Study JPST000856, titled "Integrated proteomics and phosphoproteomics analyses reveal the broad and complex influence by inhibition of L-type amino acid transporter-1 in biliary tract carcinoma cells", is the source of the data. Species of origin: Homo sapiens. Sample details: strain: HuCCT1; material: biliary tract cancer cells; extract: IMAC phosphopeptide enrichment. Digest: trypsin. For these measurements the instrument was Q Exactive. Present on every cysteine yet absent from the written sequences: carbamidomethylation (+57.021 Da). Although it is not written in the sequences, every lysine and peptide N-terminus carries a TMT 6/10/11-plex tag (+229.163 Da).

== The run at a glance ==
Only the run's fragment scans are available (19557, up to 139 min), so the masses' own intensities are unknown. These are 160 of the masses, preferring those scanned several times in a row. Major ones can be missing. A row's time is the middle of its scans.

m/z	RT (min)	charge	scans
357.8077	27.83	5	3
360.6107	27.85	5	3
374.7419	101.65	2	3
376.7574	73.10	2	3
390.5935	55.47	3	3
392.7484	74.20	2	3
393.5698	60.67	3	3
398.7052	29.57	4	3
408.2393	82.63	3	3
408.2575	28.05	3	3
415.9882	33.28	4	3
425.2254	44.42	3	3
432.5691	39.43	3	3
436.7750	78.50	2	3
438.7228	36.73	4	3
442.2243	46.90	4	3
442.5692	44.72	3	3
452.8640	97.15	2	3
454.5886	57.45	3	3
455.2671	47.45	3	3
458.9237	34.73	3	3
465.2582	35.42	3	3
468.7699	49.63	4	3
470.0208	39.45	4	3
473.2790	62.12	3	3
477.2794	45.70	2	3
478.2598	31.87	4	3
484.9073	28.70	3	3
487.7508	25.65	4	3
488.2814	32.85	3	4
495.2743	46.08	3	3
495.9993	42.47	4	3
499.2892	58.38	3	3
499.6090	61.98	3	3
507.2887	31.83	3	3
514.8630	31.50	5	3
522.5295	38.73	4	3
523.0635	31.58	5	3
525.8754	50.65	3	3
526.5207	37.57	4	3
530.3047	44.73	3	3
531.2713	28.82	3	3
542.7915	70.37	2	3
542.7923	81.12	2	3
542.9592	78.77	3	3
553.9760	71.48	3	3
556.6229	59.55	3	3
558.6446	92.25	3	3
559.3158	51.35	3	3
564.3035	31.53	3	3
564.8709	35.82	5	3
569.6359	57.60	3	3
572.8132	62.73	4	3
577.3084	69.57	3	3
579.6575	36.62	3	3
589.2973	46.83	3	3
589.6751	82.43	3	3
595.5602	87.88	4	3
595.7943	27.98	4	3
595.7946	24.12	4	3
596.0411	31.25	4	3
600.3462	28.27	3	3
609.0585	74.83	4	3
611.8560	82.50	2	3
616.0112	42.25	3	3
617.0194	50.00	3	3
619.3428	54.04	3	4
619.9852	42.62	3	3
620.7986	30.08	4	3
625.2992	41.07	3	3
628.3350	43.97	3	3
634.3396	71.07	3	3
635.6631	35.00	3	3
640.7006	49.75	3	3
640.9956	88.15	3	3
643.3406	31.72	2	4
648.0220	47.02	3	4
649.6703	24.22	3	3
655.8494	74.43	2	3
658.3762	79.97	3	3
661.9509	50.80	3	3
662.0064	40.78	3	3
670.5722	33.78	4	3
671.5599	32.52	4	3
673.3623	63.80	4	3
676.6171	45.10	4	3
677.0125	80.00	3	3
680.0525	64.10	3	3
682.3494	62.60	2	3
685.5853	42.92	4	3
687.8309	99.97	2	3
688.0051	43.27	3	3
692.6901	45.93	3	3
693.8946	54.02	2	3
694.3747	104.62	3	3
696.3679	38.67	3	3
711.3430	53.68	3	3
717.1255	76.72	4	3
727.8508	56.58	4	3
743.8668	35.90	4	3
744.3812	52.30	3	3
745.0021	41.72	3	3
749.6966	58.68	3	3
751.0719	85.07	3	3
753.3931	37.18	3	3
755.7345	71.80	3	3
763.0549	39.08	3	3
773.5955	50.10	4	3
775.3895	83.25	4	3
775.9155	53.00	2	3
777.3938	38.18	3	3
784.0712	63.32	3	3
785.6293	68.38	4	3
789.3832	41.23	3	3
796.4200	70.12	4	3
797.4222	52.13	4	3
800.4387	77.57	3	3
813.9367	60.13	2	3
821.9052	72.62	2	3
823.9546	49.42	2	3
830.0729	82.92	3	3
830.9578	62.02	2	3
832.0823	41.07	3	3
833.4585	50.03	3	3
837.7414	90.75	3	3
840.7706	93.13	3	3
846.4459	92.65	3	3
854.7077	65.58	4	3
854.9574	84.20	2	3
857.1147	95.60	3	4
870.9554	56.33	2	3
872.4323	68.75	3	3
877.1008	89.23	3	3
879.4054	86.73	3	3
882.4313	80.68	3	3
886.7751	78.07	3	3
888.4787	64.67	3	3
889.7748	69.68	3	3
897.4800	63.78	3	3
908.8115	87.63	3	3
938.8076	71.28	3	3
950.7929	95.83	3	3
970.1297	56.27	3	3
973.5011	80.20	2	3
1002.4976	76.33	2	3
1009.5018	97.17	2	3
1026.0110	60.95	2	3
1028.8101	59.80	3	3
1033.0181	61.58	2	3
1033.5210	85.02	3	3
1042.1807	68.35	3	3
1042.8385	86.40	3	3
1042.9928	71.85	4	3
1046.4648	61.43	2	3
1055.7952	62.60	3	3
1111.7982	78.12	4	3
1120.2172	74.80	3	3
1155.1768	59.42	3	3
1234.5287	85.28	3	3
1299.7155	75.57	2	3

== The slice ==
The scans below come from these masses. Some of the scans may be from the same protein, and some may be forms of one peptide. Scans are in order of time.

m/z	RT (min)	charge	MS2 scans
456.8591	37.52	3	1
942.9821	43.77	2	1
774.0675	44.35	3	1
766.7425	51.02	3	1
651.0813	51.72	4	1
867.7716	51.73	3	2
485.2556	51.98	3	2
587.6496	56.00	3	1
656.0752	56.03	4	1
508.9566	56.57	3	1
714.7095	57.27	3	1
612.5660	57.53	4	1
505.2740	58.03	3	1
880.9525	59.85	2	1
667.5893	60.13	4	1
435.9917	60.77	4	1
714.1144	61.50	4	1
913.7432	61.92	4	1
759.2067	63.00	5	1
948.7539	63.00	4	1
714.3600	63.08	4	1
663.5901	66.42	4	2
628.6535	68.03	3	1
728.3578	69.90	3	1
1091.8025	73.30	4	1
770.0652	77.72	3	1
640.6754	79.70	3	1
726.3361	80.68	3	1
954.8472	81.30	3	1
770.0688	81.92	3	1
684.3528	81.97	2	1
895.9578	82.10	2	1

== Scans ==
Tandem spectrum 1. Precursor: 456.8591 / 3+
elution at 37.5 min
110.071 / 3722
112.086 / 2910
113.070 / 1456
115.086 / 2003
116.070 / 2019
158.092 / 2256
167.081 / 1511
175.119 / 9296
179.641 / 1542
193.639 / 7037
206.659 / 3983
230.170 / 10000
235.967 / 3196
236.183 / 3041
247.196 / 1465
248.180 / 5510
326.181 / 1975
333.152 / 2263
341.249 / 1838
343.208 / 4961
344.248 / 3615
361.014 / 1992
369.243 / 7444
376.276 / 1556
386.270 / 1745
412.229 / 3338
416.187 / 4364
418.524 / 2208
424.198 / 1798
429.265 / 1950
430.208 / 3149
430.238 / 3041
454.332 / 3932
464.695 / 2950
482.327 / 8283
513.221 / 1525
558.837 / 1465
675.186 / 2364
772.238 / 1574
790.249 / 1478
Possible sequences: unidentified

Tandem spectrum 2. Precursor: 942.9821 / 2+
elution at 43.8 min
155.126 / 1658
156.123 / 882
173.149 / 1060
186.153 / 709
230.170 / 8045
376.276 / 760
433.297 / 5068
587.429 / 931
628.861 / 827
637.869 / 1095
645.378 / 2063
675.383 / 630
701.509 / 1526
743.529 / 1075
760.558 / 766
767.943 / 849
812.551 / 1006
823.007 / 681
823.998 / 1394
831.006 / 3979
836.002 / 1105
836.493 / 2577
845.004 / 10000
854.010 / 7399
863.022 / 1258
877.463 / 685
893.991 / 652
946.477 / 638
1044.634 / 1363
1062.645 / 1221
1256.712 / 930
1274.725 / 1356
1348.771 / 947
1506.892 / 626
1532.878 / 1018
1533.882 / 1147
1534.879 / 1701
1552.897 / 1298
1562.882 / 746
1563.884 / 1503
Possible sequences:
  KRS[Phospho]YS[Phospho]PDGK: 90%
Protein: Matrin-3 (MATR3, P43243)
Fragment matches: 376.276 y1; 433.297 y2; 645.378 y4; 587.429 b1; 743.529 b2; 877.463 y6-H3PO4; 812.551 b3-H3PO4; 893.991 prec-H3PO4++; 230.170 whole tag

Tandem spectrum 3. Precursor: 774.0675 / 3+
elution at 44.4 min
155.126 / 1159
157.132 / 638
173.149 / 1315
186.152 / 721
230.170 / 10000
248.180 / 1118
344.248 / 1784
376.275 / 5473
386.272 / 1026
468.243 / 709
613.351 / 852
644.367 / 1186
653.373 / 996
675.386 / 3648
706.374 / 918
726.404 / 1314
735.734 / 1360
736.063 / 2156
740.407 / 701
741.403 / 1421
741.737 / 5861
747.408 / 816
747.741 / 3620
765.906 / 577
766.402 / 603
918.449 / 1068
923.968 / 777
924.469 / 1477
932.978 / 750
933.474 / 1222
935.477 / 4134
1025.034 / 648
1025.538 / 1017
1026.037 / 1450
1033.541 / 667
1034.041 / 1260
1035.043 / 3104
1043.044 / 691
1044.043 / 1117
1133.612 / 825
Possible sequences:
  RSYSPDGKES[Phospho]PSDK: 90%
Protein: Matrin-3 (MATR3, P43243)
Fragment matches: 376.275 y1; 675.386 y4; 386.272 b1; 935.477 b6; 468.243 b6++; 644.367 y8-H3PO4++; 706.374 b4-NH3; 918.449 b6-NH3; 923.968 b13-H3PO4++; 741.403 prec-H3PO4+++; 230.170 whole tag; 924.469 b13-H3PO4++ 13C

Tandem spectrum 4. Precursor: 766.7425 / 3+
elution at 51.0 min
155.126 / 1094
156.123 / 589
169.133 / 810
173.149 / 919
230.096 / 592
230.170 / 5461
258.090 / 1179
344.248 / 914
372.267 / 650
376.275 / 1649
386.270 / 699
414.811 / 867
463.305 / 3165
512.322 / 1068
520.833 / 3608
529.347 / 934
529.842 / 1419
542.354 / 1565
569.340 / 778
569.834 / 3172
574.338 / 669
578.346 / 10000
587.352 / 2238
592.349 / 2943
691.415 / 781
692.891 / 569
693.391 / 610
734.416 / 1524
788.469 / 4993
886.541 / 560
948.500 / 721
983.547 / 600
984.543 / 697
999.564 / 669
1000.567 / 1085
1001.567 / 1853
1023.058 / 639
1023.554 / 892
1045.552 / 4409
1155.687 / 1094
Possible sequences:
  RKLS[Phospho]DDPCPVESK: 99%
Protein: Mediator of RNA polymerase II transcription subunit 14 (MED14, O60244)
Fragment matches: 376.275 y1; 463.305 y2; 592.349 y3; 691.415 y4; 788.469 y5; 948.500 y6; 1045.552 y7; 386.270 b1; 372.267 b2++; 574.338 y3-H2O; 520.833 b5-H3PO4++; 1155.687 b6-H3PO4; 578.346 b6-H3PO4++; 230.096 PC-CO internal; 258.090 PC internal; 230.170 whole tag

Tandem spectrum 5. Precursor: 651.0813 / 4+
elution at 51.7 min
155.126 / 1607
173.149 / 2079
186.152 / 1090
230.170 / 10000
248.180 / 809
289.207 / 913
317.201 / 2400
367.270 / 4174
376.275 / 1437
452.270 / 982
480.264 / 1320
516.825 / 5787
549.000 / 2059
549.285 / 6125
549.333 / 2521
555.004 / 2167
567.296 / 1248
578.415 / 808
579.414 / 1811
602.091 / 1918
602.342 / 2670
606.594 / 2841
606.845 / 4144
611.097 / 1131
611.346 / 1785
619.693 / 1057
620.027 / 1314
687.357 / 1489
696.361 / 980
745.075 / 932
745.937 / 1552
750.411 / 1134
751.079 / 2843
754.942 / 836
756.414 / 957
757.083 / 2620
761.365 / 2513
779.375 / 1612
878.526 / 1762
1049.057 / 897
Possible sequences:
  SYS[Phospho]PDGKES[Phospho]PSDKK: 50%
  SYSPDGKES[Phospho]PS[Phospho]DKK: 45%
The peaks do not settle the modification site.
Protein: Matrin-3 (MATR3, P43243)
Fragment matches, taking the likeliest candidate: 376.275 y1; 367.270 y2++; 516.825 y5++; 317.201 b1; 480.264 b2; 549.285 b3-H3PO4; 761.365 b5-H3PO4; 289.207 a1; 452.270 a2; 230.170 whole tag

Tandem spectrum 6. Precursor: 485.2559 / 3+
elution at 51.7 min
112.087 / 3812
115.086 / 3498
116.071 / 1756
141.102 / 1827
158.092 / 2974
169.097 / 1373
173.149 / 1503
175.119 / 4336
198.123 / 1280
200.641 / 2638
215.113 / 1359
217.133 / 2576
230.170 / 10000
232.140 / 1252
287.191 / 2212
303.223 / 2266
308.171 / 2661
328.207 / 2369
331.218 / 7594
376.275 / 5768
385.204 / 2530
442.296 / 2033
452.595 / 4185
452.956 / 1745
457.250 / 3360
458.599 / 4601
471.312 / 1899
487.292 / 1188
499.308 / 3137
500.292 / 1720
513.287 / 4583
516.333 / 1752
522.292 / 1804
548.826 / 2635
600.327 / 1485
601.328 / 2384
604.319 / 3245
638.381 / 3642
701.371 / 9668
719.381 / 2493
Possible sequences:
  TPARPFGS[Phospho]VGR: 99%
Protein: Centrosomal protein of 170 kDa protein B (CEP170B, Q9Y4F5)
Fragment matches: 175.119 y1; 232.140 y2; 331.218 b1; 499.308 b3; 328.207 b4++; 158.092 y1-NH3; 215.113 y2-NH3; 457.250 y5-H3PO4; 604.319 y6-H3PO4; 701.371 y7-H3PO4; 638.381 b4-NH3; 513.287 b8-H3PO4++; 303.223 a1; 471.312 a3; 452.595 prec-H3PO4+++; 141.102 PA-CO internal; 169.097 PA internal; 112.087 imm R-NH3; 230.170 whole tag

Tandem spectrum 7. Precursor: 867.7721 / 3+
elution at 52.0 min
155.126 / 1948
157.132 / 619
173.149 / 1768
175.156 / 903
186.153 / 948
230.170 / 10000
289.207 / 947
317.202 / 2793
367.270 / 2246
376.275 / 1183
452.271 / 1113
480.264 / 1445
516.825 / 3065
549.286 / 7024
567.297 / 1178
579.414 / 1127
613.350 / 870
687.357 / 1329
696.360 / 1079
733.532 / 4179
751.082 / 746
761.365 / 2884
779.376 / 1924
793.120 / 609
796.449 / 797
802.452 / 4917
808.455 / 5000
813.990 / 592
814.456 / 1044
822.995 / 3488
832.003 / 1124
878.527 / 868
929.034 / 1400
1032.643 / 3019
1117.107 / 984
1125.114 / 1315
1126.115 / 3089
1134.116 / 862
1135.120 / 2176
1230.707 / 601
Possible sequences:
  SYS[Phospho]PDGKES[Phospho]PSDKK: 99%
Protein: Matrin-3 (MATR3, P43243)
Fragment matches: 376.275 y1; 733.532 y2; 367.270 y2++; 1032.643 y5; 516.825 y5++; 317.202 b1; 480.264 b2; 1230.707 y7-H3PO4; 822.995 y9-H3PO4++; 929.034 y11-H3PO4++; 549.286 b3-H3PO4; 761.365 b5-H3PO4; 289.207 a1; 452.271 a2; 230.170 whole tag

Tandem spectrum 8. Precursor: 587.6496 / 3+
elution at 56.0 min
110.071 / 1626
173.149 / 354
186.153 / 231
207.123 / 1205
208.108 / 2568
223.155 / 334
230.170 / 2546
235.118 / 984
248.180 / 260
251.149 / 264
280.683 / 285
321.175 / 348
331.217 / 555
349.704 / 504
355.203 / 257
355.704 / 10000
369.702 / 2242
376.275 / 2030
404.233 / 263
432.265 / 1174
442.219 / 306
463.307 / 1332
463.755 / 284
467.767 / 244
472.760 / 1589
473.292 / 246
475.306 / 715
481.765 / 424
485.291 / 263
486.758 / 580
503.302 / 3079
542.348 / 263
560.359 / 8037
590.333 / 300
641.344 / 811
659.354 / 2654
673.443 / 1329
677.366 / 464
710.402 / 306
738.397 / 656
Possible sequences:
  TTASS[Phospho]PPHLPSK: 98%
Protein: Probable ubiquitin carboxyl-terminal hydrolase MINDY-4 (MINDY4, Q4G0A6)
Fragment matches: 376.275 y1; 463.307 y2; 560.359 y3; 280.683 y3++; 673.443 y4; 331.217 b1; 432.265 b2; 503.302 b3; 590.333 b4; 223.155 y2-H2O++; 542.348 y3-H2O; 485.291 b3-H2O; 659.354 b5-H3PO4; 475.306 a3; 207.123 PH-CO internal; 235.118 PH internal; 251.149 HL internal; 110.071 imm H; 230.170 whole tag

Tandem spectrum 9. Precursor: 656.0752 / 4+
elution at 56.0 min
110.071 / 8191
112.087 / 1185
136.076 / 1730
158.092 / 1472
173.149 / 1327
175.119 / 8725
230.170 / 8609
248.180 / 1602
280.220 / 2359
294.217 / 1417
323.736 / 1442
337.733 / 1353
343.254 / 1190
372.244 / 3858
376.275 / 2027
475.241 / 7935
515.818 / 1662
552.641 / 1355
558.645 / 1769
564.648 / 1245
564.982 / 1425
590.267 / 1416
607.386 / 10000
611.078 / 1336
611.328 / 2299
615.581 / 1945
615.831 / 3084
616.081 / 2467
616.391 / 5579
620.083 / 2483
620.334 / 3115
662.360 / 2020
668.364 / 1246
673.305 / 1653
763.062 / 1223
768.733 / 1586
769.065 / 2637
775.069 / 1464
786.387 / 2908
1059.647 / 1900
Possible sequences:
  KSS[Phospho]ISSISGRDDLM[Oxidation]DYHR: 65%
  KSSISS[Phospho]ISGRDDLM[Oxidation]DYHR: 10%
  KS[Phospho]SISSISGRDDLM[Oxidation]DYHR: 5%
  KSSIS[Phospho]SISGRDDLM[Oxidation]DYHR: 5%
The peaks do not settle the modification site.
Protein: Pleckstrin homology-like domain family B member 2 (PHLDB2, Q86SQ0)
Fragment matches, taking the likeliest candidate: 175.119 y1; 475.241 y3; 590.267 y4; 294.217 b1++; 337.733 b2++; 158.092 y1-NH3; 673.305 y5-CH4SO; 786.387 y6-CH4SO; 372.244 b3-H3PO4++; 515.818 b6-H3PO4++; 110.071 imm H; 112.087 imm R-NH3; 136.076 imm Y; 230.170 whole tag

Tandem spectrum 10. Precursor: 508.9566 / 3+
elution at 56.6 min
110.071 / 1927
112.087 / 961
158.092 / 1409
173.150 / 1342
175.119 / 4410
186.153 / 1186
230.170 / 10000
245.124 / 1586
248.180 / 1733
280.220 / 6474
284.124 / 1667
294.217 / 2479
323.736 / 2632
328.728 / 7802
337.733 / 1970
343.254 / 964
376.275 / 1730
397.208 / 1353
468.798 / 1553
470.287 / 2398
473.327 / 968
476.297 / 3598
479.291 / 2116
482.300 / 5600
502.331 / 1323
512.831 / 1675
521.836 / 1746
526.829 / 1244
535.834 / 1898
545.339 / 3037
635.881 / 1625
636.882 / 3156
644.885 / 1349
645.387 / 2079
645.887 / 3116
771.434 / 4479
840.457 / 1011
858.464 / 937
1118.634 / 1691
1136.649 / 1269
Possible sequences:
  KS[Phospho]PEGLISR: 99%
Protein: Ubiquitin carboxyl-terminal hydrolase 36 (USP36, Q9P275)
Fragment matches: 175.119 y1; 545.339 y5; 771.434 y7; 294.217 b1++; 158.092 y1-NH3; 245.124 y2-NH3; 840.457 y8-H3PO4; 328.728 b2-H3PO4++; 470.287 b5-H3PO4++; 526.829 b6-H3PO4++; 476.297 prec-H3PO4+++; 284.124 PEG internal; 397.208 PEGL internal; 112.087 imm R-NH3; 230.170 whole tag

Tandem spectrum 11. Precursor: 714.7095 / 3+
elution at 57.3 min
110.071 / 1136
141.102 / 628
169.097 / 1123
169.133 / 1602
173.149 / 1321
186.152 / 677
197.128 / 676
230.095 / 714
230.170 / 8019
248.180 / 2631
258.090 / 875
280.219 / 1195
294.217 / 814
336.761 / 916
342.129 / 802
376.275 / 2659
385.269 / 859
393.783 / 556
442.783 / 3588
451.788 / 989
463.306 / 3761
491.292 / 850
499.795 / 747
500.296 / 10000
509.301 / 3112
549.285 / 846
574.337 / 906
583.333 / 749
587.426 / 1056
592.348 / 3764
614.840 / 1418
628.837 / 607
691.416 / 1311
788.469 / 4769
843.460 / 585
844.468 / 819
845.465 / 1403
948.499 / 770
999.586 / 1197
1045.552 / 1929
Relative to scan 4, the neutral mass is about 156.10 Da lighter. Shared peaks include scan 4's y1, y2, y3, y4, y5, y6 and y7. Moved by the same mass, divided by the ion's charge: scan 4's b2++ to 294.217 (b1++ here).
Possible sequences:
  KLS[Phospho]DDPCPVESK: 99%
Protein: Mediator of RNA polymerase II transcription subunit 14 (MED14, O60244)
Fragment matches: 376.275 y1; 463.306 y2; 592.348 y3; 691.416 y4; 788.469 y5; 948.499 y6; 1045.552 y7; 587.426 b1; 294.217 b1++; 549.285 b5++; 574.337 y3-H2O; 385.269 b3-H3PO4++; 442.783 b4-H3PO4++; 999.586 b5-H3PO4; 500.296 b5-H3PO4++; 628.837 b7-H3PO4++; 169.133 PV-CO internal; 197.128 PV internal; 230.095 PC-CO internal; 258.090 PC internal; 230.170 whole tag

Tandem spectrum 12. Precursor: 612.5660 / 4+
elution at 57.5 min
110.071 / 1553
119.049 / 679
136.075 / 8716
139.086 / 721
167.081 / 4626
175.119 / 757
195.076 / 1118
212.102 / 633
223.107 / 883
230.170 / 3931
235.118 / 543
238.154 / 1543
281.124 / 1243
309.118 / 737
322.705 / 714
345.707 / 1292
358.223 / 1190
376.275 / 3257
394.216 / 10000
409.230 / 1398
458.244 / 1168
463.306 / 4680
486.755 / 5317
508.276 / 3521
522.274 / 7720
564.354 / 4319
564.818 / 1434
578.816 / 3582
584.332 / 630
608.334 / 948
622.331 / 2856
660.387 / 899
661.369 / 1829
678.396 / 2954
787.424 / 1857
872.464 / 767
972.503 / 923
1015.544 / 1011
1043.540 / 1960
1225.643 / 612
Possible sequences:
  RSQAN[Deamidated]GAGALS[Phospho]YVSPNTSK: 85%
Protein: Poly(A)-specific ribonuclease PARN (PARN, O95453)
Fragment matches: 376.275 y1; 463.306 y2; 564.354 y3; 678.396 y4; 787.424 b5; 394.216 b5++; 458.244 b7++; 972.503 b8; 486.755 b8++; 1043.540 b9; 522.274 b9++; 578.816 b10++; 660.387 y4-H2O; 661.369 y4-NH3; 584.332 b3-NH3; 1225.643 b11-H3PO4; 1015.544 a9; 212.102 PN internal; 136.075 imm Y; 230.170 whole tag

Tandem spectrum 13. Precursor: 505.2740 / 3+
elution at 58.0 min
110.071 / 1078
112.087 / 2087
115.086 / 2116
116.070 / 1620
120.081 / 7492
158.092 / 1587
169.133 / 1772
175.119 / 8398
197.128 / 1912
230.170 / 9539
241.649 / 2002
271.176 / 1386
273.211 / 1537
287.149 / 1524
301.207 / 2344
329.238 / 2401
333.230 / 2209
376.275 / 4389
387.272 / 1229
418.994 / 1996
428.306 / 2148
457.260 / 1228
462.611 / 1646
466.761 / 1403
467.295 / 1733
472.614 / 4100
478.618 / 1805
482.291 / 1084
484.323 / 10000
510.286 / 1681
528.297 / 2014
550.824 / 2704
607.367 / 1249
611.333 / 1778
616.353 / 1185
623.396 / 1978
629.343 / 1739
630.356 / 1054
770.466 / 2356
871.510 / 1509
Possible sequences:
  AS[Phospho]SATFRPVIR: 50%
  ASS[Phospho]ATFRPVIR: 45%
The peaks do not settle the modification site.
Protein: Centrosomal protein of 170 kDa protein B (CEP170B, Q9Y4F5)
Fragment matches, taking the likeliest candidate: 175.119 y1; 387.272 y3; 484.323 y4; 301.207 b1; 158.092 y1-NH3; 271.176 y2-NH3; 467.295 y4-NH3; 623.396 y5-NH3; 770.466 y6-NH3; 871.510 y7-NH3; 457.260 b3-H3PO4; 528.297 b4-H3PO4; 629.343 b5-H3PO4; 466.761 b7-H3PO4++; 273.211 a1; 472.614 prec-H3PO4+++; 169.133 PV-CO internal; 197.128 PV internal; 112.087 imm R-NH3; 120.081 imm F; 230.170 whole tag

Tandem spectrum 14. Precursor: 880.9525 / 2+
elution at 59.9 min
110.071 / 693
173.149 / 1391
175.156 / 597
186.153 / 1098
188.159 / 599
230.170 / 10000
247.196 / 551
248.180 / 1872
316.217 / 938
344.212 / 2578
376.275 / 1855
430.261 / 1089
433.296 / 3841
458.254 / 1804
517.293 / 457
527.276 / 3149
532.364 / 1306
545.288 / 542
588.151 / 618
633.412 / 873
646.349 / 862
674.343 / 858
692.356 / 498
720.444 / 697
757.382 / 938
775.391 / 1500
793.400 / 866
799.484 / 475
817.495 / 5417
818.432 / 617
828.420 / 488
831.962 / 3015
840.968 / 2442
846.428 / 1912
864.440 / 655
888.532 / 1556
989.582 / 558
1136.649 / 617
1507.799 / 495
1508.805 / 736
Possible sequences:
  NNS[Phospho]FTAPSTVGK: 75%
  NNSFT[Phospho]APSTVGK: 25%
The peaks do not settle the modification site.
Protein: Poly(A)-specific ribonuclease PARN (PARN, O95453)
Fragment matches, taking the likeliest candidate: 376.275 y1; 433.296 y2; 532.364 y3; 633.412 y4; 720.444 y5; 817.495 y6; 888.532 y7; 989.582 y8; 1136.649 y9; 344.212 b1; 458.254 b2; 799.484 y6-H2O; 527.276 b3-H3PO4; 674.343 b4-H3PO4; 775.391 b5-H3PO4; 846.428 b6-H3PO4; 316.217 a1; 430.261 a2; 831.962 prec-H3PO4++; 230.170 whole tag

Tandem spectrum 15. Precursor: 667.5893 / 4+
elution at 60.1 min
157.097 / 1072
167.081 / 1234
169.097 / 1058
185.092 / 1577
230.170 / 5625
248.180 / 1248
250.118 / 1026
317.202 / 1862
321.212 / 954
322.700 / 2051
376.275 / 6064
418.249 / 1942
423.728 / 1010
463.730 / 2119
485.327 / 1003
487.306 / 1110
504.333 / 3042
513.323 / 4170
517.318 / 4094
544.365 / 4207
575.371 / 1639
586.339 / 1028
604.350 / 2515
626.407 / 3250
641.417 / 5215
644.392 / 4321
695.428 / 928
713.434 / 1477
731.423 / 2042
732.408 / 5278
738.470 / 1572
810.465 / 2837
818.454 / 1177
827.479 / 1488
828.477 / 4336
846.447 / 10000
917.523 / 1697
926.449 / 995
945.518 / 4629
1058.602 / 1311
Possible sequences:
  SPVLSNTTTEPASTM[Oxidation]S[Phospho]PPPAK: 35%
  SPVLSNT[Phospho]TTEPASTM[Oxidation]SPPPAK: 15%
  SPVLSNTT[Phospho]TEPASTM[Oxidation]SPPPAK: 15%
  SPVLSNTTTEPAS[Phospho]TM[Oxidation]SPPPAK: 10%
The peaks do not settle the modification site.
Protein: Ubiquitin carboxyl-terminal hydrolase 36 (USP36, Q9P275), if the peptide is right
Fragment matches, taking the likeliest candidate: 376.275 y1; 544.365 y3; 641.417 y4; 321.212 y4++; 738.470 y5; 317.202 b1; 513.323 b3; 626.407 b4; 713.434 b5; 827.479 b6; 695.428 b5-H2O; 485.327 a3; 230.170 whole tag

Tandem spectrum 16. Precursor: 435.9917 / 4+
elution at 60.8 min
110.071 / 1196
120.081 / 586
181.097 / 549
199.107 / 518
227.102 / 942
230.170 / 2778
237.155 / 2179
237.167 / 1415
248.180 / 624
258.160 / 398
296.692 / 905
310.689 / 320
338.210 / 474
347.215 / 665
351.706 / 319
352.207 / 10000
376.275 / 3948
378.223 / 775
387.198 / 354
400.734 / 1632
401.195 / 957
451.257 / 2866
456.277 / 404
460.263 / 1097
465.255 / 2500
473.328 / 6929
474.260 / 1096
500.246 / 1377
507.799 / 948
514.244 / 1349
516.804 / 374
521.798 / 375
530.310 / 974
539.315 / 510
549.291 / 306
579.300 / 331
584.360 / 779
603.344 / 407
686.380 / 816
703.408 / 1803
Possible sequences:
  SRFT[Phospho]PELQPK: 99%
Protein: Mediator of DNA damage checkpoint protein 1 (MDC1, Q14676)
Fragment matches: 376.275 y1; 473.328 y2; 237.167 y2++; 237.155 b2++; 310.689 b3++; 401.195 b4++; 514.244 b6++; 584.360 y3-NH3; 456.277 b2-NH3; 603.344 b3-NH3; 703.408 b4-H3PO4; 352.207 b4-H3PO4++; 400.734 b5-H3PO4++; 465.255 b6-H3PO4++; 521.798 b7-H3PO4++; 199.107 PE-CO internal; 227.102 PE internal; 120.081 imm F; 230.170 whole tag

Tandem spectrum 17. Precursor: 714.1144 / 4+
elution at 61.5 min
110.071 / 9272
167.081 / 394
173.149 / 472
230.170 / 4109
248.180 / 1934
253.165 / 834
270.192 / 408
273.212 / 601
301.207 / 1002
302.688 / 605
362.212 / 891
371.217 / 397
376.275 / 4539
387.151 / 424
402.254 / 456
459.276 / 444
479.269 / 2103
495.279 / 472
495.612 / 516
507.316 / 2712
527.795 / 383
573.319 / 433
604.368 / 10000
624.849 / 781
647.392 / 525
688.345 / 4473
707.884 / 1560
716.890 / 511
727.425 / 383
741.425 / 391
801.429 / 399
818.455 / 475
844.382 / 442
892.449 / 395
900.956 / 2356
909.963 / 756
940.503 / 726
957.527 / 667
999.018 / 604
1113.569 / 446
Possible sequences:
  ATGNDLRPPPPS[Phospho]PSSDLTHPMK: 65%
  ATGNDLRPPPPSPSS[Phospho]DLTHPMK: 15%
  ATGNDLRPPPPSPS[Phospho]SDLTHPMK: 10%
The peaks do not settle the modification site.
Protein: Ubiquitin carboxyl-terminal hydrolase 36 (USP36, Q9P275)
Fragment matches, taking the likeliest candidate: 376.275 y1; 507.316 y2; 604.368 y3; 302.688 y3++; 741.425 y4; 371.217 y4++; 301.207 b1; 402.254 b2; 459.276 b3; 573.319 b4; 688.345 b5; 801.429 b6; 957.527 b7; 479.269 b7++; 527.795 b8++; 624.849 b10++; 940.503 b7-NH3; 707.884 b12-H3PO4++; 900.956 b16-H3PO4++; 273.212 a1; 270.192 LR internal; 387.151 PSSD internal; 110.071 imm H; 230.170 whole tag

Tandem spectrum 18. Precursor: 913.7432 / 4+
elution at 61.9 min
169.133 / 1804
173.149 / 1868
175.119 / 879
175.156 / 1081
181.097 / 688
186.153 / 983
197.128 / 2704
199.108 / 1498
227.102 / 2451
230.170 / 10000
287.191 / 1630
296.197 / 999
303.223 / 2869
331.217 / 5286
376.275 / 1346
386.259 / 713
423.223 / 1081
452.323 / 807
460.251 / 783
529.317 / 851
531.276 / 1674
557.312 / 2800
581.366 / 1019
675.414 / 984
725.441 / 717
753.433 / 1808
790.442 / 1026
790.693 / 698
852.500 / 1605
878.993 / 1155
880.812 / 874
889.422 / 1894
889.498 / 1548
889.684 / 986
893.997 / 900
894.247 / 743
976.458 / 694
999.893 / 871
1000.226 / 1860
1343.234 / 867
Possible sequences:
  TPEPVVPTAPELRPSTSTDRPVT[Phospho]PKPTSR: 70%
Protein: Mediator of DNA damage checkpoint protein 1 (MDC1, Q14676), if the peptide is right
Fragment matches: 175.119 y1; 460.251 y4; 331.217 b1; 557.312 b3; 753.433 b5; 852.500 b6; 675.414 y10-H3PO4++; 303.223 a1; 529.317 a3; 725.441 a5; 296.197 PVV internal; 423.223 PEPV internal; 230.170 whole tag

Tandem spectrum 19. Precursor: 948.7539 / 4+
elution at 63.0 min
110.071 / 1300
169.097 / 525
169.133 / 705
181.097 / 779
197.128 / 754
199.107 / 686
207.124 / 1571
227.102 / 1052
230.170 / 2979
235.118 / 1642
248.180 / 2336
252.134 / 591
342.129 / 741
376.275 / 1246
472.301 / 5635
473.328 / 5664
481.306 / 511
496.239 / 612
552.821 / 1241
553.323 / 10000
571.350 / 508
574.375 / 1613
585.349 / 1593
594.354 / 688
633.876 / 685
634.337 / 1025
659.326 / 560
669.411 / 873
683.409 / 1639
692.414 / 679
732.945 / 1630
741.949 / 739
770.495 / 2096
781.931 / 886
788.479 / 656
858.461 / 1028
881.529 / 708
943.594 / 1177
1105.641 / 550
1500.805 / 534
Possible sequences:
  SSVKT[Phospho]PEPVVPTAPEPHPTTSTDQPVTPK: 75%
  S[Phospho]SVKTPEPVVPTAPEPHPTTSTDQPVTPK: 5%
  SS[Phospho]VKTPEPVVPTAPEPHPTTSTDQPVTPK: 5%
The peaks do not settle the modification site.
Protein: Mediator of DNA damage checkpoint protein 1 (MDC1, Q14676)
Fragment matches, taking the likeliest candidate: 376.275 y1; 473.328 y2; 574.375 y3; 770.495 y5; 1500.805 y12; 634.337 b7++; 781.931 b10++; 881.529 y6-NH3; 943.594 b5-H3PO4; 472.301 b5-H3PO4++; 585.349 b7-H3PO4++; 633.876 b8-H3PO4++; 683.409 b9-H3PO4++; 732.945 b10-H3PO4++; 169.097 AP internal; 169.133 PV-CO internal; 181.097 PT-H2O internal; 197.128 PV internal; 199.107 PT internal; 207.124 PH-CO internal; 227.102 PE internal; 235.118 PH internal; 496.239 PTAPE internal; 110.071 imm H; 230.170 whole tag

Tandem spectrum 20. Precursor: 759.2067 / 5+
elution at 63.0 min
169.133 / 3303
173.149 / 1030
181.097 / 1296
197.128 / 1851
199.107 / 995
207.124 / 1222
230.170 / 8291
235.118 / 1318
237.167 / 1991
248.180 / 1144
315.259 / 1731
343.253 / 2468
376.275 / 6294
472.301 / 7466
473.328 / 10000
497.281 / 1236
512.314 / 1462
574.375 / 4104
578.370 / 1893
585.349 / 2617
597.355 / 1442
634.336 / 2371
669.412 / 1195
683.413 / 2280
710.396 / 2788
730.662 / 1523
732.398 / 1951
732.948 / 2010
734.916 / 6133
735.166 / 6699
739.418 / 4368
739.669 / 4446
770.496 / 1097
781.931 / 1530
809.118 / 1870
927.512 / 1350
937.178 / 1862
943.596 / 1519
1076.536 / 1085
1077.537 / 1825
Possible sequences:
  SSVKT[Phospho]PEPVVPTAPEPHPTTSTDQPVTPK: 75%
  SS[Phospho]VKTPEPVVPTAPEPHPTTSTDQPVTPK: 10%
  S[Phospho]SVKTPEPVVPTAPEPHPTTSTDQPVTPK: 5%
The peaks do not settle the modification site.
Protein: Mediator of DNA damage checkpoint protein 1 (MDC1, Q14676)
Fragment matches, taking the likeliest candidate: 376.275 y1; 473.328 y2; 237.167 y2++; 574.375 y3; 770.496 y5; 634.336 b7++; 732.398 b9++; 781.931 b10++; 943.596 b5-H3PO4; 472.301 b5-H3PO4++; 585.349 b7-H3PO4++; 683.413 b9-H3PO4++; 732.948 b10-H3PO4++; 169.133 PV-CO internal; 181.097 PT-H2O internal; 197.128 PV internal; 199.107 PT internal; 207.124 PH-CO internal; 235.118 PH internal; 230.170 whole tag

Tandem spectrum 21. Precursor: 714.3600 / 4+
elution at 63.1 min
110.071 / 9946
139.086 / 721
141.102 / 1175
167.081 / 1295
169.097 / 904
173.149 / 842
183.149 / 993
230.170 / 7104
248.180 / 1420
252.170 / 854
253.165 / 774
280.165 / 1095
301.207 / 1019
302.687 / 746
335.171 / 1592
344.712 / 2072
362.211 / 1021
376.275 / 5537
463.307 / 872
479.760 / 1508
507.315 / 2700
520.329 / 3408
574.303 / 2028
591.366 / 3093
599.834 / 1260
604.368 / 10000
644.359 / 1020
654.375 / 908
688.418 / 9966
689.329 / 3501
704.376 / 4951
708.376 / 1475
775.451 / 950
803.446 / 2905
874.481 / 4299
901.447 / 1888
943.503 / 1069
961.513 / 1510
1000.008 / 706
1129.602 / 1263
Possible sequences: no peptide assigned

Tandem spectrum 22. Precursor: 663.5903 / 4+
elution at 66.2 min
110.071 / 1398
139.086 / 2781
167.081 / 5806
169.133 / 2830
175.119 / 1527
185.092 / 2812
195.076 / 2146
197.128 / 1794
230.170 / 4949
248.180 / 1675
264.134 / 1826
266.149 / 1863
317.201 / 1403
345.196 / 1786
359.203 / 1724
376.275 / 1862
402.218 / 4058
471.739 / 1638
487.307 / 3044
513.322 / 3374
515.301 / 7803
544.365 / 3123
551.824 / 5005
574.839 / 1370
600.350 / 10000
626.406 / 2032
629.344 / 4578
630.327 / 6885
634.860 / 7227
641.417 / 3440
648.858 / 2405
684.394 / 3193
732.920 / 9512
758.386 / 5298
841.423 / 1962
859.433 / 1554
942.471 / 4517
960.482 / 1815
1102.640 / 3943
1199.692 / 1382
Possible sequences:
  SPVLS[Phospho]NTTTEPASTMSPPPAK: 45%
  SPVLSNTTTEPASTMS[Phospho]PPPAK: 20%
  SPVLSNT[Phospho]TTEPASTMSPPPAK: 5%
  SPVLSNTTTEPAS[Phospho]TMSPPPAK: 5%
The peaks do not settle the modification site.
Protein: Ubiquitin carboxyl-terminal hydrolase 36 (USP36, Q9P275), if the peptide is right
Fragment matches, taking the likeliest candidate: 376.275 y1; 544.365 y3; 641.417 y4; 317.201 b1; 513.322 b3; 626.406 b4; 230.170 whole tag

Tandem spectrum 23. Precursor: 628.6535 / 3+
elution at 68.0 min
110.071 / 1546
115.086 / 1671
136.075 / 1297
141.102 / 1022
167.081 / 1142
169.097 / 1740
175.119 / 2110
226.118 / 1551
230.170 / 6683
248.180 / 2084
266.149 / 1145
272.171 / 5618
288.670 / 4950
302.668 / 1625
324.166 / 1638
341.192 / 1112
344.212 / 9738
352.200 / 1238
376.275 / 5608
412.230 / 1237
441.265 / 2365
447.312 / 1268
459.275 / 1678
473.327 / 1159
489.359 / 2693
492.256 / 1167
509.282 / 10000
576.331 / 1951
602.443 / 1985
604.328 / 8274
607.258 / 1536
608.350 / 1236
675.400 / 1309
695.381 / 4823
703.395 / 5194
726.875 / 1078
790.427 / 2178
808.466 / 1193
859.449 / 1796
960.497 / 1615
Possible sequences:
  NPYVSSTLSVPAS[Phospho]PR: 99%
Protein: Pleckstrin homology-like domain family B member 2 (PHLDB2, Q86SQ0)
Fragment matches: 175.119 y1; 272.171 y2; 607.258 y5; 344.212 b1; 441.265 b2; 604.328 b3; 703.395 b4; 790.427 b5; 341.192 y3-H3PO4; 412.230 y4-H3PO4; 509.282 y5-H3PO4; 608.350 y6-H3PO4; 695.381 y7-H3PO4; 808.466 y8-H3PO4; 859.449 b6-H2O; 960.497 b7-H2O; 576.331 a3; 675.400 a4; 141.102 PA-CO internal; 169.097 PA internal; 136.075 imm Y; 230.170 whole tag

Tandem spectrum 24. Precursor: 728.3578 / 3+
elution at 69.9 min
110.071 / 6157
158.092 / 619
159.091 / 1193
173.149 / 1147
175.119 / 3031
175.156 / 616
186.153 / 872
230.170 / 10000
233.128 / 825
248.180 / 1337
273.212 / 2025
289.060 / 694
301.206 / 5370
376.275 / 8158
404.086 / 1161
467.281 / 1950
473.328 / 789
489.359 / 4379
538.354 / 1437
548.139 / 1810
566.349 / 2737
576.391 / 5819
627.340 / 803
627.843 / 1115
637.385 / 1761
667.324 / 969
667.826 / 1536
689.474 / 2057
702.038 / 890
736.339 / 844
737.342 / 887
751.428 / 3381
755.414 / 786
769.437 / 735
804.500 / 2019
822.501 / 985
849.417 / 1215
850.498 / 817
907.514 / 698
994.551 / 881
Possible sequences:
  KTEGTY[Phospho]DLPYWDR as its M+1 isotope: 60%
  KTEGT[Phospho]YDLPYWDR as its M+1 isotope: 5%
The peaks do not settle the modification site.
Protein: Discoidin, CUB and LCCL domain-containing protein 2 (DCBLD2, Q96PD2), if the peptide is right
Fragment matches, taking the likeliest candidate: 175.119 y1; 736.339 y5; 849.417 y6; 667.324 b7++; 158.092 y1-NH3; 159.091 imm W; 230.170 whole tag; 667.826 b7++ 13C; 737.342 y5 13C

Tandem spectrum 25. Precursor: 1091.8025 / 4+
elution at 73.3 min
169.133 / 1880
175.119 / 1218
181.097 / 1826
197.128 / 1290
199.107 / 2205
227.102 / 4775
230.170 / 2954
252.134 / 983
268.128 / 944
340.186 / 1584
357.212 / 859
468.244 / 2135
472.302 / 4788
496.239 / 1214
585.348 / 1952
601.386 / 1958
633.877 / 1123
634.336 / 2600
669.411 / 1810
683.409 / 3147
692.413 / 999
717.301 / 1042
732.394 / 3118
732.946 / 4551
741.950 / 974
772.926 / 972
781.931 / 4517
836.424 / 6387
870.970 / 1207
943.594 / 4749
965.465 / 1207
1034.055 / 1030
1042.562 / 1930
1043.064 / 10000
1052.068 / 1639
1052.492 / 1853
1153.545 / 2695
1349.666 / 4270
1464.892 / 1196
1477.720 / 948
Possible sequences:
  SSVKT[Phospho]PEPVVPTAPELQPSTSTDQPVTSEPTYQATR: 55%
  S[Phospho]SVKTPEPVVPTAPELQPSTSTDQPVTSEPTYQATR: 20%
  SS[Phospho]VKTPEPVVPTAPELQPSTSTDQPVTSEPTYQATR: 15%
The peaks do not settle the modification site.
Protein: Mediator of DNA damage checkpoint protein 1 (MDC1, Q14676)
Fragment matches, taking the likeliest candidate: 175.119 y1; 836.424 y7; 965.465 y8; 1052.492 y9; 1153.545 y10; 1349.666 y12; 1477.720 y13; 634.336 b7++; 732.394 b9++; 781.931 b10++; 943.594 b5-H3PO4; 472.302 b5-H3PO4++; 585.348 b7-H3PO4++; 633.877 b8-H3PO4++; 683.409 b9-H3PO4++; 732.946 b10-H3PO4++; 772.926 b10-H2O++; 169.133 PV-CO internal; 181.097 PT-H2O internal; 197.128 PV internal; 199.107 PT internal; 227.102 PE internal; 340.186 PEL internal; 468.244 PELQ internal; 496.239 PTAPE internal; 230.170 whole tag

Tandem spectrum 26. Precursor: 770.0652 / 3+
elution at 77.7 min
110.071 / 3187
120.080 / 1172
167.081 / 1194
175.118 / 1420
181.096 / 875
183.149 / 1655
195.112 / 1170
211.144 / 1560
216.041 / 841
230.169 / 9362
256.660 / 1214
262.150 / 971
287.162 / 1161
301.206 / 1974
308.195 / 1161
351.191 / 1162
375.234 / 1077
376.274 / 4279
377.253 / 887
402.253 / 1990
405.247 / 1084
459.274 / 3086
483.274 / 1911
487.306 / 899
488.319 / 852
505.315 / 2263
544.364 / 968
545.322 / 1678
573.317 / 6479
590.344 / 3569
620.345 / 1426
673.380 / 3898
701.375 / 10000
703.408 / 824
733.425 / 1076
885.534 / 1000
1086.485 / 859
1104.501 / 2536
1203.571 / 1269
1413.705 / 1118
Possible sequences:
  ATGNQPPPLVGTY[Phospho]NTLLSR: 98%
Protein: Discoidin, CUB and LCCL domain-containing protein 2 (DCBLD2, Q96PD2)
Fragment matches: 175.118 y1; 262.150 y2; 375.234 y3; 488.319 y4; 703.408 y6; 1104.501 y9; 1203.571 y10; 1413.705 y12; 301.206 b1; 402.253 b2; 459.274 b3; 573.317 b4; 701.375 b5; 1086.485 y9-H2O; 545.322 a4; 673.380 a5; 183.149 PL-CO internal; 195.112 PP internal; 211.144 PL internal; 308.195 PPL internal; 405.247 PPPL internal; 216.041 imm Y(ph); 230.169 whole tag

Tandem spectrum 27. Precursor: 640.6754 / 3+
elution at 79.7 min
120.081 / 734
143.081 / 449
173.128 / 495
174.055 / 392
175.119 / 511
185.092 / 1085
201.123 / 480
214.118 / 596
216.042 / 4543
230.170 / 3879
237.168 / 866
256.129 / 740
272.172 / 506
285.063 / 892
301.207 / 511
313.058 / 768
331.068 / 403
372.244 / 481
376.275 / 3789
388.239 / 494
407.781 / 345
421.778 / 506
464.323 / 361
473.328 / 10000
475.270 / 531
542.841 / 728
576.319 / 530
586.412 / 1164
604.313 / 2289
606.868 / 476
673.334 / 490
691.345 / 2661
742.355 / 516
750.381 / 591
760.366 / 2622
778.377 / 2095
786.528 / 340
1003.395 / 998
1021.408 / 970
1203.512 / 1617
Possible sequences:
  ASSESSY[Phospho]LSILPK: 98%
Protein: Pleckstrin homology-like domain family B member 2 (PHLDB2, Q86SQ0)
Fragment matches: 376.275 y1; 473.328 y2; 237.168 y2++; 586.412 y3; 786.528 y5; 301.207 b1; 388.239 b2; 475.270 b3; 604.313 b4; 691.345 b5; 778.377 b6; 1021.408 b7; 673.334 b5-H2O; 760.366 b6-H2O; 1003.395 b7-H2O; 1203.512 b9-H2O; 576.319 a4; 750.381 a6; 173.128 LS-CO internal; 201.123 LS internal; 313.058 SY[Phospho]-H2O internal; 331.068 SY[Phospho] internal; 216.042 imm Y(ph); 230.170 whole tag

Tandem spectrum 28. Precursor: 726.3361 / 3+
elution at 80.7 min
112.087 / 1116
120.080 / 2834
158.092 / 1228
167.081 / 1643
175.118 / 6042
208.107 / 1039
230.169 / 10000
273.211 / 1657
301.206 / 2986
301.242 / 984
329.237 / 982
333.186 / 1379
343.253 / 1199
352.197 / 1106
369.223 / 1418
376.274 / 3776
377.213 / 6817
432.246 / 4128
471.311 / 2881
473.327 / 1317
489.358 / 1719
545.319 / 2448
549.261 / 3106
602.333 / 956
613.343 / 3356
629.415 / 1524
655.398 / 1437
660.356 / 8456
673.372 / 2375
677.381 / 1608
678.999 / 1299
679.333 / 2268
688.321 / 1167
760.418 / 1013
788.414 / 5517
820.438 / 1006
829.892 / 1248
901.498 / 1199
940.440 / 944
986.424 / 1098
Possible sequences:
  AMLDQLMGTS[Phospho]RDGDTTR: 65%
  AMLDQLMGT[Phospho]SRDGDTTR: 35%
The peaks do not settle the modification site.
Protein: Putative RNA-binding protein Luc7-like 2 (LUC7L2, Q9Y383)
Fragment matches, taking the likeliest candidate: 175.118 y1; 377.213 y3; 549.261 y5; 301.206 b1; 432.246 b2; 660.356 b4; 788.414 b5; 901.498 b6; 158.092 y1-NH3; 273.211 a1; 760.418 a5; 112.087 imm R-NH3; 230.169 whole tag

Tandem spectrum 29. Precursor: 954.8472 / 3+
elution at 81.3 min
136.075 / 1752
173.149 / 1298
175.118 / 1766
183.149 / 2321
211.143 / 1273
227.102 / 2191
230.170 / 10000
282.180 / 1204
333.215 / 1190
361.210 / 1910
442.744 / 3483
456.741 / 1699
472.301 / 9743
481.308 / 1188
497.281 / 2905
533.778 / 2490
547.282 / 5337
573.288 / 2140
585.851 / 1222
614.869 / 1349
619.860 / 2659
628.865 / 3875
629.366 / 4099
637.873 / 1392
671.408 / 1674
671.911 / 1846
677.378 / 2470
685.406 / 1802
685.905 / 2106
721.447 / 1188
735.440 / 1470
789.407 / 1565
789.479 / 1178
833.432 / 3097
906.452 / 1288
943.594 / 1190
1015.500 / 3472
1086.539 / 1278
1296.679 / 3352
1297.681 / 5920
Possible sequences:
  SSVKT[Phospho]PESIVPIAPELQPSTSR as its M+1 isotope: 35%
  SSVKTPES[Phospho]IVPIAPELQPSTSR as its M+1 isotope: 15%
  SS[Phospho]VKTPESIVPIAPELQPSTSR as its M+1 isotope: 5%
The peaks do not settle the modification site.
Protein: Mediator of DNA damage checkpoint protein 1 (MDC1, Q14676), if the peptide is right
Fragment matches, taking the likeliest candidate: 175.118 y1; 547.282 y5; 943.594 b5-H3PO4; 472.301 b5-H3PO4++; 628.865 b8-H3PO4++; 685.406 b9-H3PO4++; 282.180 PIA internal; 230.170 whole tag; 629.366 b8-H3PO4++ 13C; 685.905 b9-H3PO4++ 13C

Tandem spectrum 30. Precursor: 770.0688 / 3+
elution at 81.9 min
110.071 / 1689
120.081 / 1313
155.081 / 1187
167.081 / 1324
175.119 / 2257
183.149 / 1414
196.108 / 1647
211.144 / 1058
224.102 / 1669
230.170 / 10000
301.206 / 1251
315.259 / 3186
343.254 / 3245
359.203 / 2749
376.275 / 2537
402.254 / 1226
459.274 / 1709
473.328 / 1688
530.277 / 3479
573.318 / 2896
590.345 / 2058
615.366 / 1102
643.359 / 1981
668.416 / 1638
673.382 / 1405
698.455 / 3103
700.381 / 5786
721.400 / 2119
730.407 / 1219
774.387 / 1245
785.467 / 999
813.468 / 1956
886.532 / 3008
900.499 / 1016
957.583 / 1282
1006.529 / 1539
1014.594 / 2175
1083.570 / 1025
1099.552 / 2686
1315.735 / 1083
Possible sequences:
  ATGNQPPPLVGTYNT[Phospho]LLSR: 35%
  ATGNQPPPLVGTYNTLLS[Phospho]R: 30%
  ATGNQPPPLVGT[Phospho]YNTLLSR: 25%
The peaks do not settle the modification site.
Protein: Discoidin, CUB and LCCL domain-containing protein 2 (DCBLD2, Q96PD2)
Fragment matches, taking the likeliest candidate: 175.119 y1; 301.206 b1; 402.254 b2; 459.274 b3; 573.318 b4; 1006.529 y9-H3PO4; 1315.735 y12-H3PO4; 230.170 whole tag

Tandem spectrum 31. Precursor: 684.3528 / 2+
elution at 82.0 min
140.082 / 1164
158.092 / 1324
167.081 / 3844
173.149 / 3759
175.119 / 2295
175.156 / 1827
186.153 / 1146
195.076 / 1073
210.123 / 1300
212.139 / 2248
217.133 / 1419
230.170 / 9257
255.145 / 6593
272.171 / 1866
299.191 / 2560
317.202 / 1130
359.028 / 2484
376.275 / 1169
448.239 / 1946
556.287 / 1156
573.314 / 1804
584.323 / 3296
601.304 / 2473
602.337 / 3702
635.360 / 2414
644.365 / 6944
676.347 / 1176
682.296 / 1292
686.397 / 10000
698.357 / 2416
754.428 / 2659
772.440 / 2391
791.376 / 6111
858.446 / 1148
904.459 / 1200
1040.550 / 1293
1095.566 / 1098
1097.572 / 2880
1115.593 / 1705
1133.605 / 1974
Possible sequences:
  S[Phospho]LGDLGPFPR: 99%
Protein: Uncharacterized protein C6orf141 (C6orf141, Q5SZD1)
Fragment matches: 175.119 y1; 272.171 y2; 573.314 y5; 686.397 y6; 858.446 y8; 682.296 b4; 158.092 y1-NH3; 255.145 y2-NH3; 556.287 y5-NH3; 584.323 b4-H3PO4; 754.428 b6-H3PO4; 635.360 prec-H3PO4++; 230.170 whole tag

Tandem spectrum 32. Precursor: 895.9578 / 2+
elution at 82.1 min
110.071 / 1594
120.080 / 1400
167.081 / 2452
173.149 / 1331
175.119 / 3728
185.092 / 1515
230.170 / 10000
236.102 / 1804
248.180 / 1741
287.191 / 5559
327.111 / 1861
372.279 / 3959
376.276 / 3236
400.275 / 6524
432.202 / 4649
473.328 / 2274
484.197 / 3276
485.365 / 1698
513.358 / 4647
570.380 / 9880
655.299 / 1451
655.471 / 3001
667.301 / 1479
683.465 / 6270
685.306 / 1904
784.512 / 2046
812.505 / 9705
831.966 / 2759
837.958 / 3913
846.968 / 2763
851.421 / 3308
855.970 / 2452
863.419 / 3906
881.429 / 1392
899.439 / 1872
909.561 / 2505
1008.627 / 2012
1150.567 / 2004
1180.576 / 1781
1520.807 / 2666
Possible sequences:
  GLLGLEPVPSS[Phospho]PCR: 85%
  GLLGLEPVPS[Phospho]SPCR: 15%
The peaks do not settle the modification site.
Protein: Krueppel-like factor 11 (KLF11, O14901)
Fragment matches, taking the likeliest candidate: 175.119 y1; 432.202 y3; 287.191 b1; 400.275 b2; 513.358 b3; 570.380 b4; 683.465 b5; 812.505 b6; 909.561 b7; 1008.627 b8; 685.306 y6-H3PO4; 881.429 y8-H3PO4; 1180.576 y11-H3PO4; 372.279 a2; 485.365 a3; 655.471 a5; 784.512 a6; 846.968 prec-H3PO4++; 167.081 PS-H2O internal; 185.092 PS internal; 230.170 whole tag

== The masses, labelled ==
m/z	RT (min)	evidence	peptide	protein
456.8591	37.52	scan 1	not assigned	-
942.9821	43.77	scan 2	KRS[Phospho]YS[Phospho]PDGK	MATR3
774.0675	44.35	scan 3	RSYSPDGKES[Phospho]PSDK	MATR3
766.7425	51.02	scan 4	RKLS[Phospho]DDPCPVESK	MED14
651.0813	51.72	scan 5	SYS[Phospho]PDGKES[Phospho]PSDKK (site uncertain)	MATR3
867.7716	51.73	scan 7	SYS[Phospho]PDGKES[Phospho]PSDKK	MATR3
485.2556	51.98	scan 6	TPARPFGS[Phospho]VGR	CEP170B
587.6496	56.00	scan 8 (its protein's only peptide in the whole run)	TTASS[Phospho]PPHLPSK	MINDY4 (rests on one peptide)
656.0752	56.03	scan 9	KSS[Phospho]ISSISGRDDLM[Oxidation]DYHR (site uncertain)	PHLDB2
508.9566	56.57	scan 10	KS[Phospho]PEGLISR	USP36
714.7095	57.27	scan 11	KLS[Phospho]DDPCPVESK	MED14
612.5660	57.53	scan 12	RSQAN[Deamidated]GAGALS[Phospho]YVSPNTSK	PARN
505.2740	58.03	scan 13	AS[Phospho]SATFRPVIR (site uncertain)	CEP170B
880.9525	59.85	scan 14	NNS[Phospho]FTAPSTVGK (site uncertain)	PARN
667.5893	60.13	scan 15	SPVLSNTTTEPASTM[Oxidation]S[Phospho]PPPAK (only a guess)	USP36, if the peptide is right
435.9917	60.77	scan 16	SRFT[Phospho]PELQPK	MDC1
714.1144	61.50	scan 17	ATGNDLRPPPPS[Phospho]PSSDLTHPMK (site uncertain)	USP36
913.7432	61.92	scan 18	TPEPVVPTAPELRPSTSTDRPVT[Phospho]PKPTSR (uncertain)	MDC1, if the peptide is right
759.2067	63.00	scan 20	SSVKT[Phospho]PEPVVPTAPEPHPTTSTDQPVTPK (site uncertain)	MDC1
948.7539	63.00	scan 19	SSVKT[Phospho]PEPVVPTAPEPHPTTSTDQPVTPK (site uncertain)	MDC1
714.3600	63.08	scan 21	not assigned	-
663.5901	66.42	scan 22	SPVLS[Phospho]NTTTEPASTMSPPPAK (only a guess)	USP36, if the peptide is right
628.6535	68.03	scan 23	NPYVSSTLSVPAS[Phospho]PR	PHLDB2
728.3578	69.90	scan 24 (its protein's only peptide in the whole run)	KTEGTY[Phospho]DLPYWDR as its M+1 isotope (uncertain)	DCBLD2, if the peptide is right (rests on one peptide)
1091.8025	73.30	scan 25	SSVKT[Phospho]PEPVVPTAPELQPSTSTDQPVTSEPTYQATR (site uncertain)	MDC1
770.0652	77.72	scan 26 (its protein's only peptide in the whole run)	ATGNQPPPLVGTY[Phospho]NTLLSR	DCBLD2 (rests on one peptide)
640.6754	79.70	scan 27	ASSESSY[Phospho]LSILPK	PHLDB2
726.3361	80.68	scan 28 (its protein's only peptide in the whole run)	AMLDQLMGTS[Phospho]RDGDTTR (site uncertain)	LUC7L2 (rests on one peptide)
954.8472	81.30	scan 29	SSVKT[Phospho]PESIVPIAPELQPSTSR as its M+1 isotope (only a guess)	MDC1, if the peptide is right
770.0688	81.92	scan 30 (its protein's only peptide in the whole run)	ATGNQPPPLVGTYNT[Phospho]LLSR (site uncertain)	DCBLD2 (rests on one peptide)
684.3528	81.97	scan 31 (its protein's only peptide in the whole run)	S[Phospho]LGDLGPFPR	C6orf141 (rests on one peptide)
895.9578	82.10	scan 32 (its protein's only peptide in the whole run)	GLLGLEPVPSS[Phospho]PCR (site uncertain)	KLF11 (rests on one peptide)

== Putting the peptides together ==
- Scans 2, 3, 5 and 7: 3 peptides of Matrin-3 (MATR3, P43243). These scans cover residues 594-609 of its 847 residues.
- Scans 4 and 11: 2 peptides of Mediator of RNA polymerase II transcription subunit 14 (MED14, O60244). These scans cover residues 614-626 of its 1454 residues.
- Scans 6 and 13: 2 peptides of Centrosomal protein of 170 kDa protein B (CEP170B, Q9Y4F5). These scans cover residues 485-495 and 603-613 of its 1589 residues.
- Scans 9, 23 and 27: 3 peptides of Pleckstrin homology-like domain family B member 2 (PHLDB2, Q86SQ0). These scans cover residues 322-336, 413-430 and 561-573 of its 1253 residues.
- Scans 10 and 17: 2 peptides of Ubiquitin carboxyl-terminal hydrolase 36 (USP36, Q9P275). These scans cover residues 428-436 and 702-723 of its 1123 residues. Scans 15 and 22 may belong here too.
- Scans 12 and 14: 2 peptides of Poly(A)-specific ribonuclease PARN (PARN, O95453). These scans cover residues 150-168 and 555-566 of its 639 residues.
- Scans 16, 19, 20 and 25: 3 peptides of Mediator of DNA damage checkpoint protein 1 (MDC1, Q14676). These scans cover residues 1235-1270, 1604-1632 and 1797-1806 of its 2089 residues. Scans 18 and 29 may belong here too.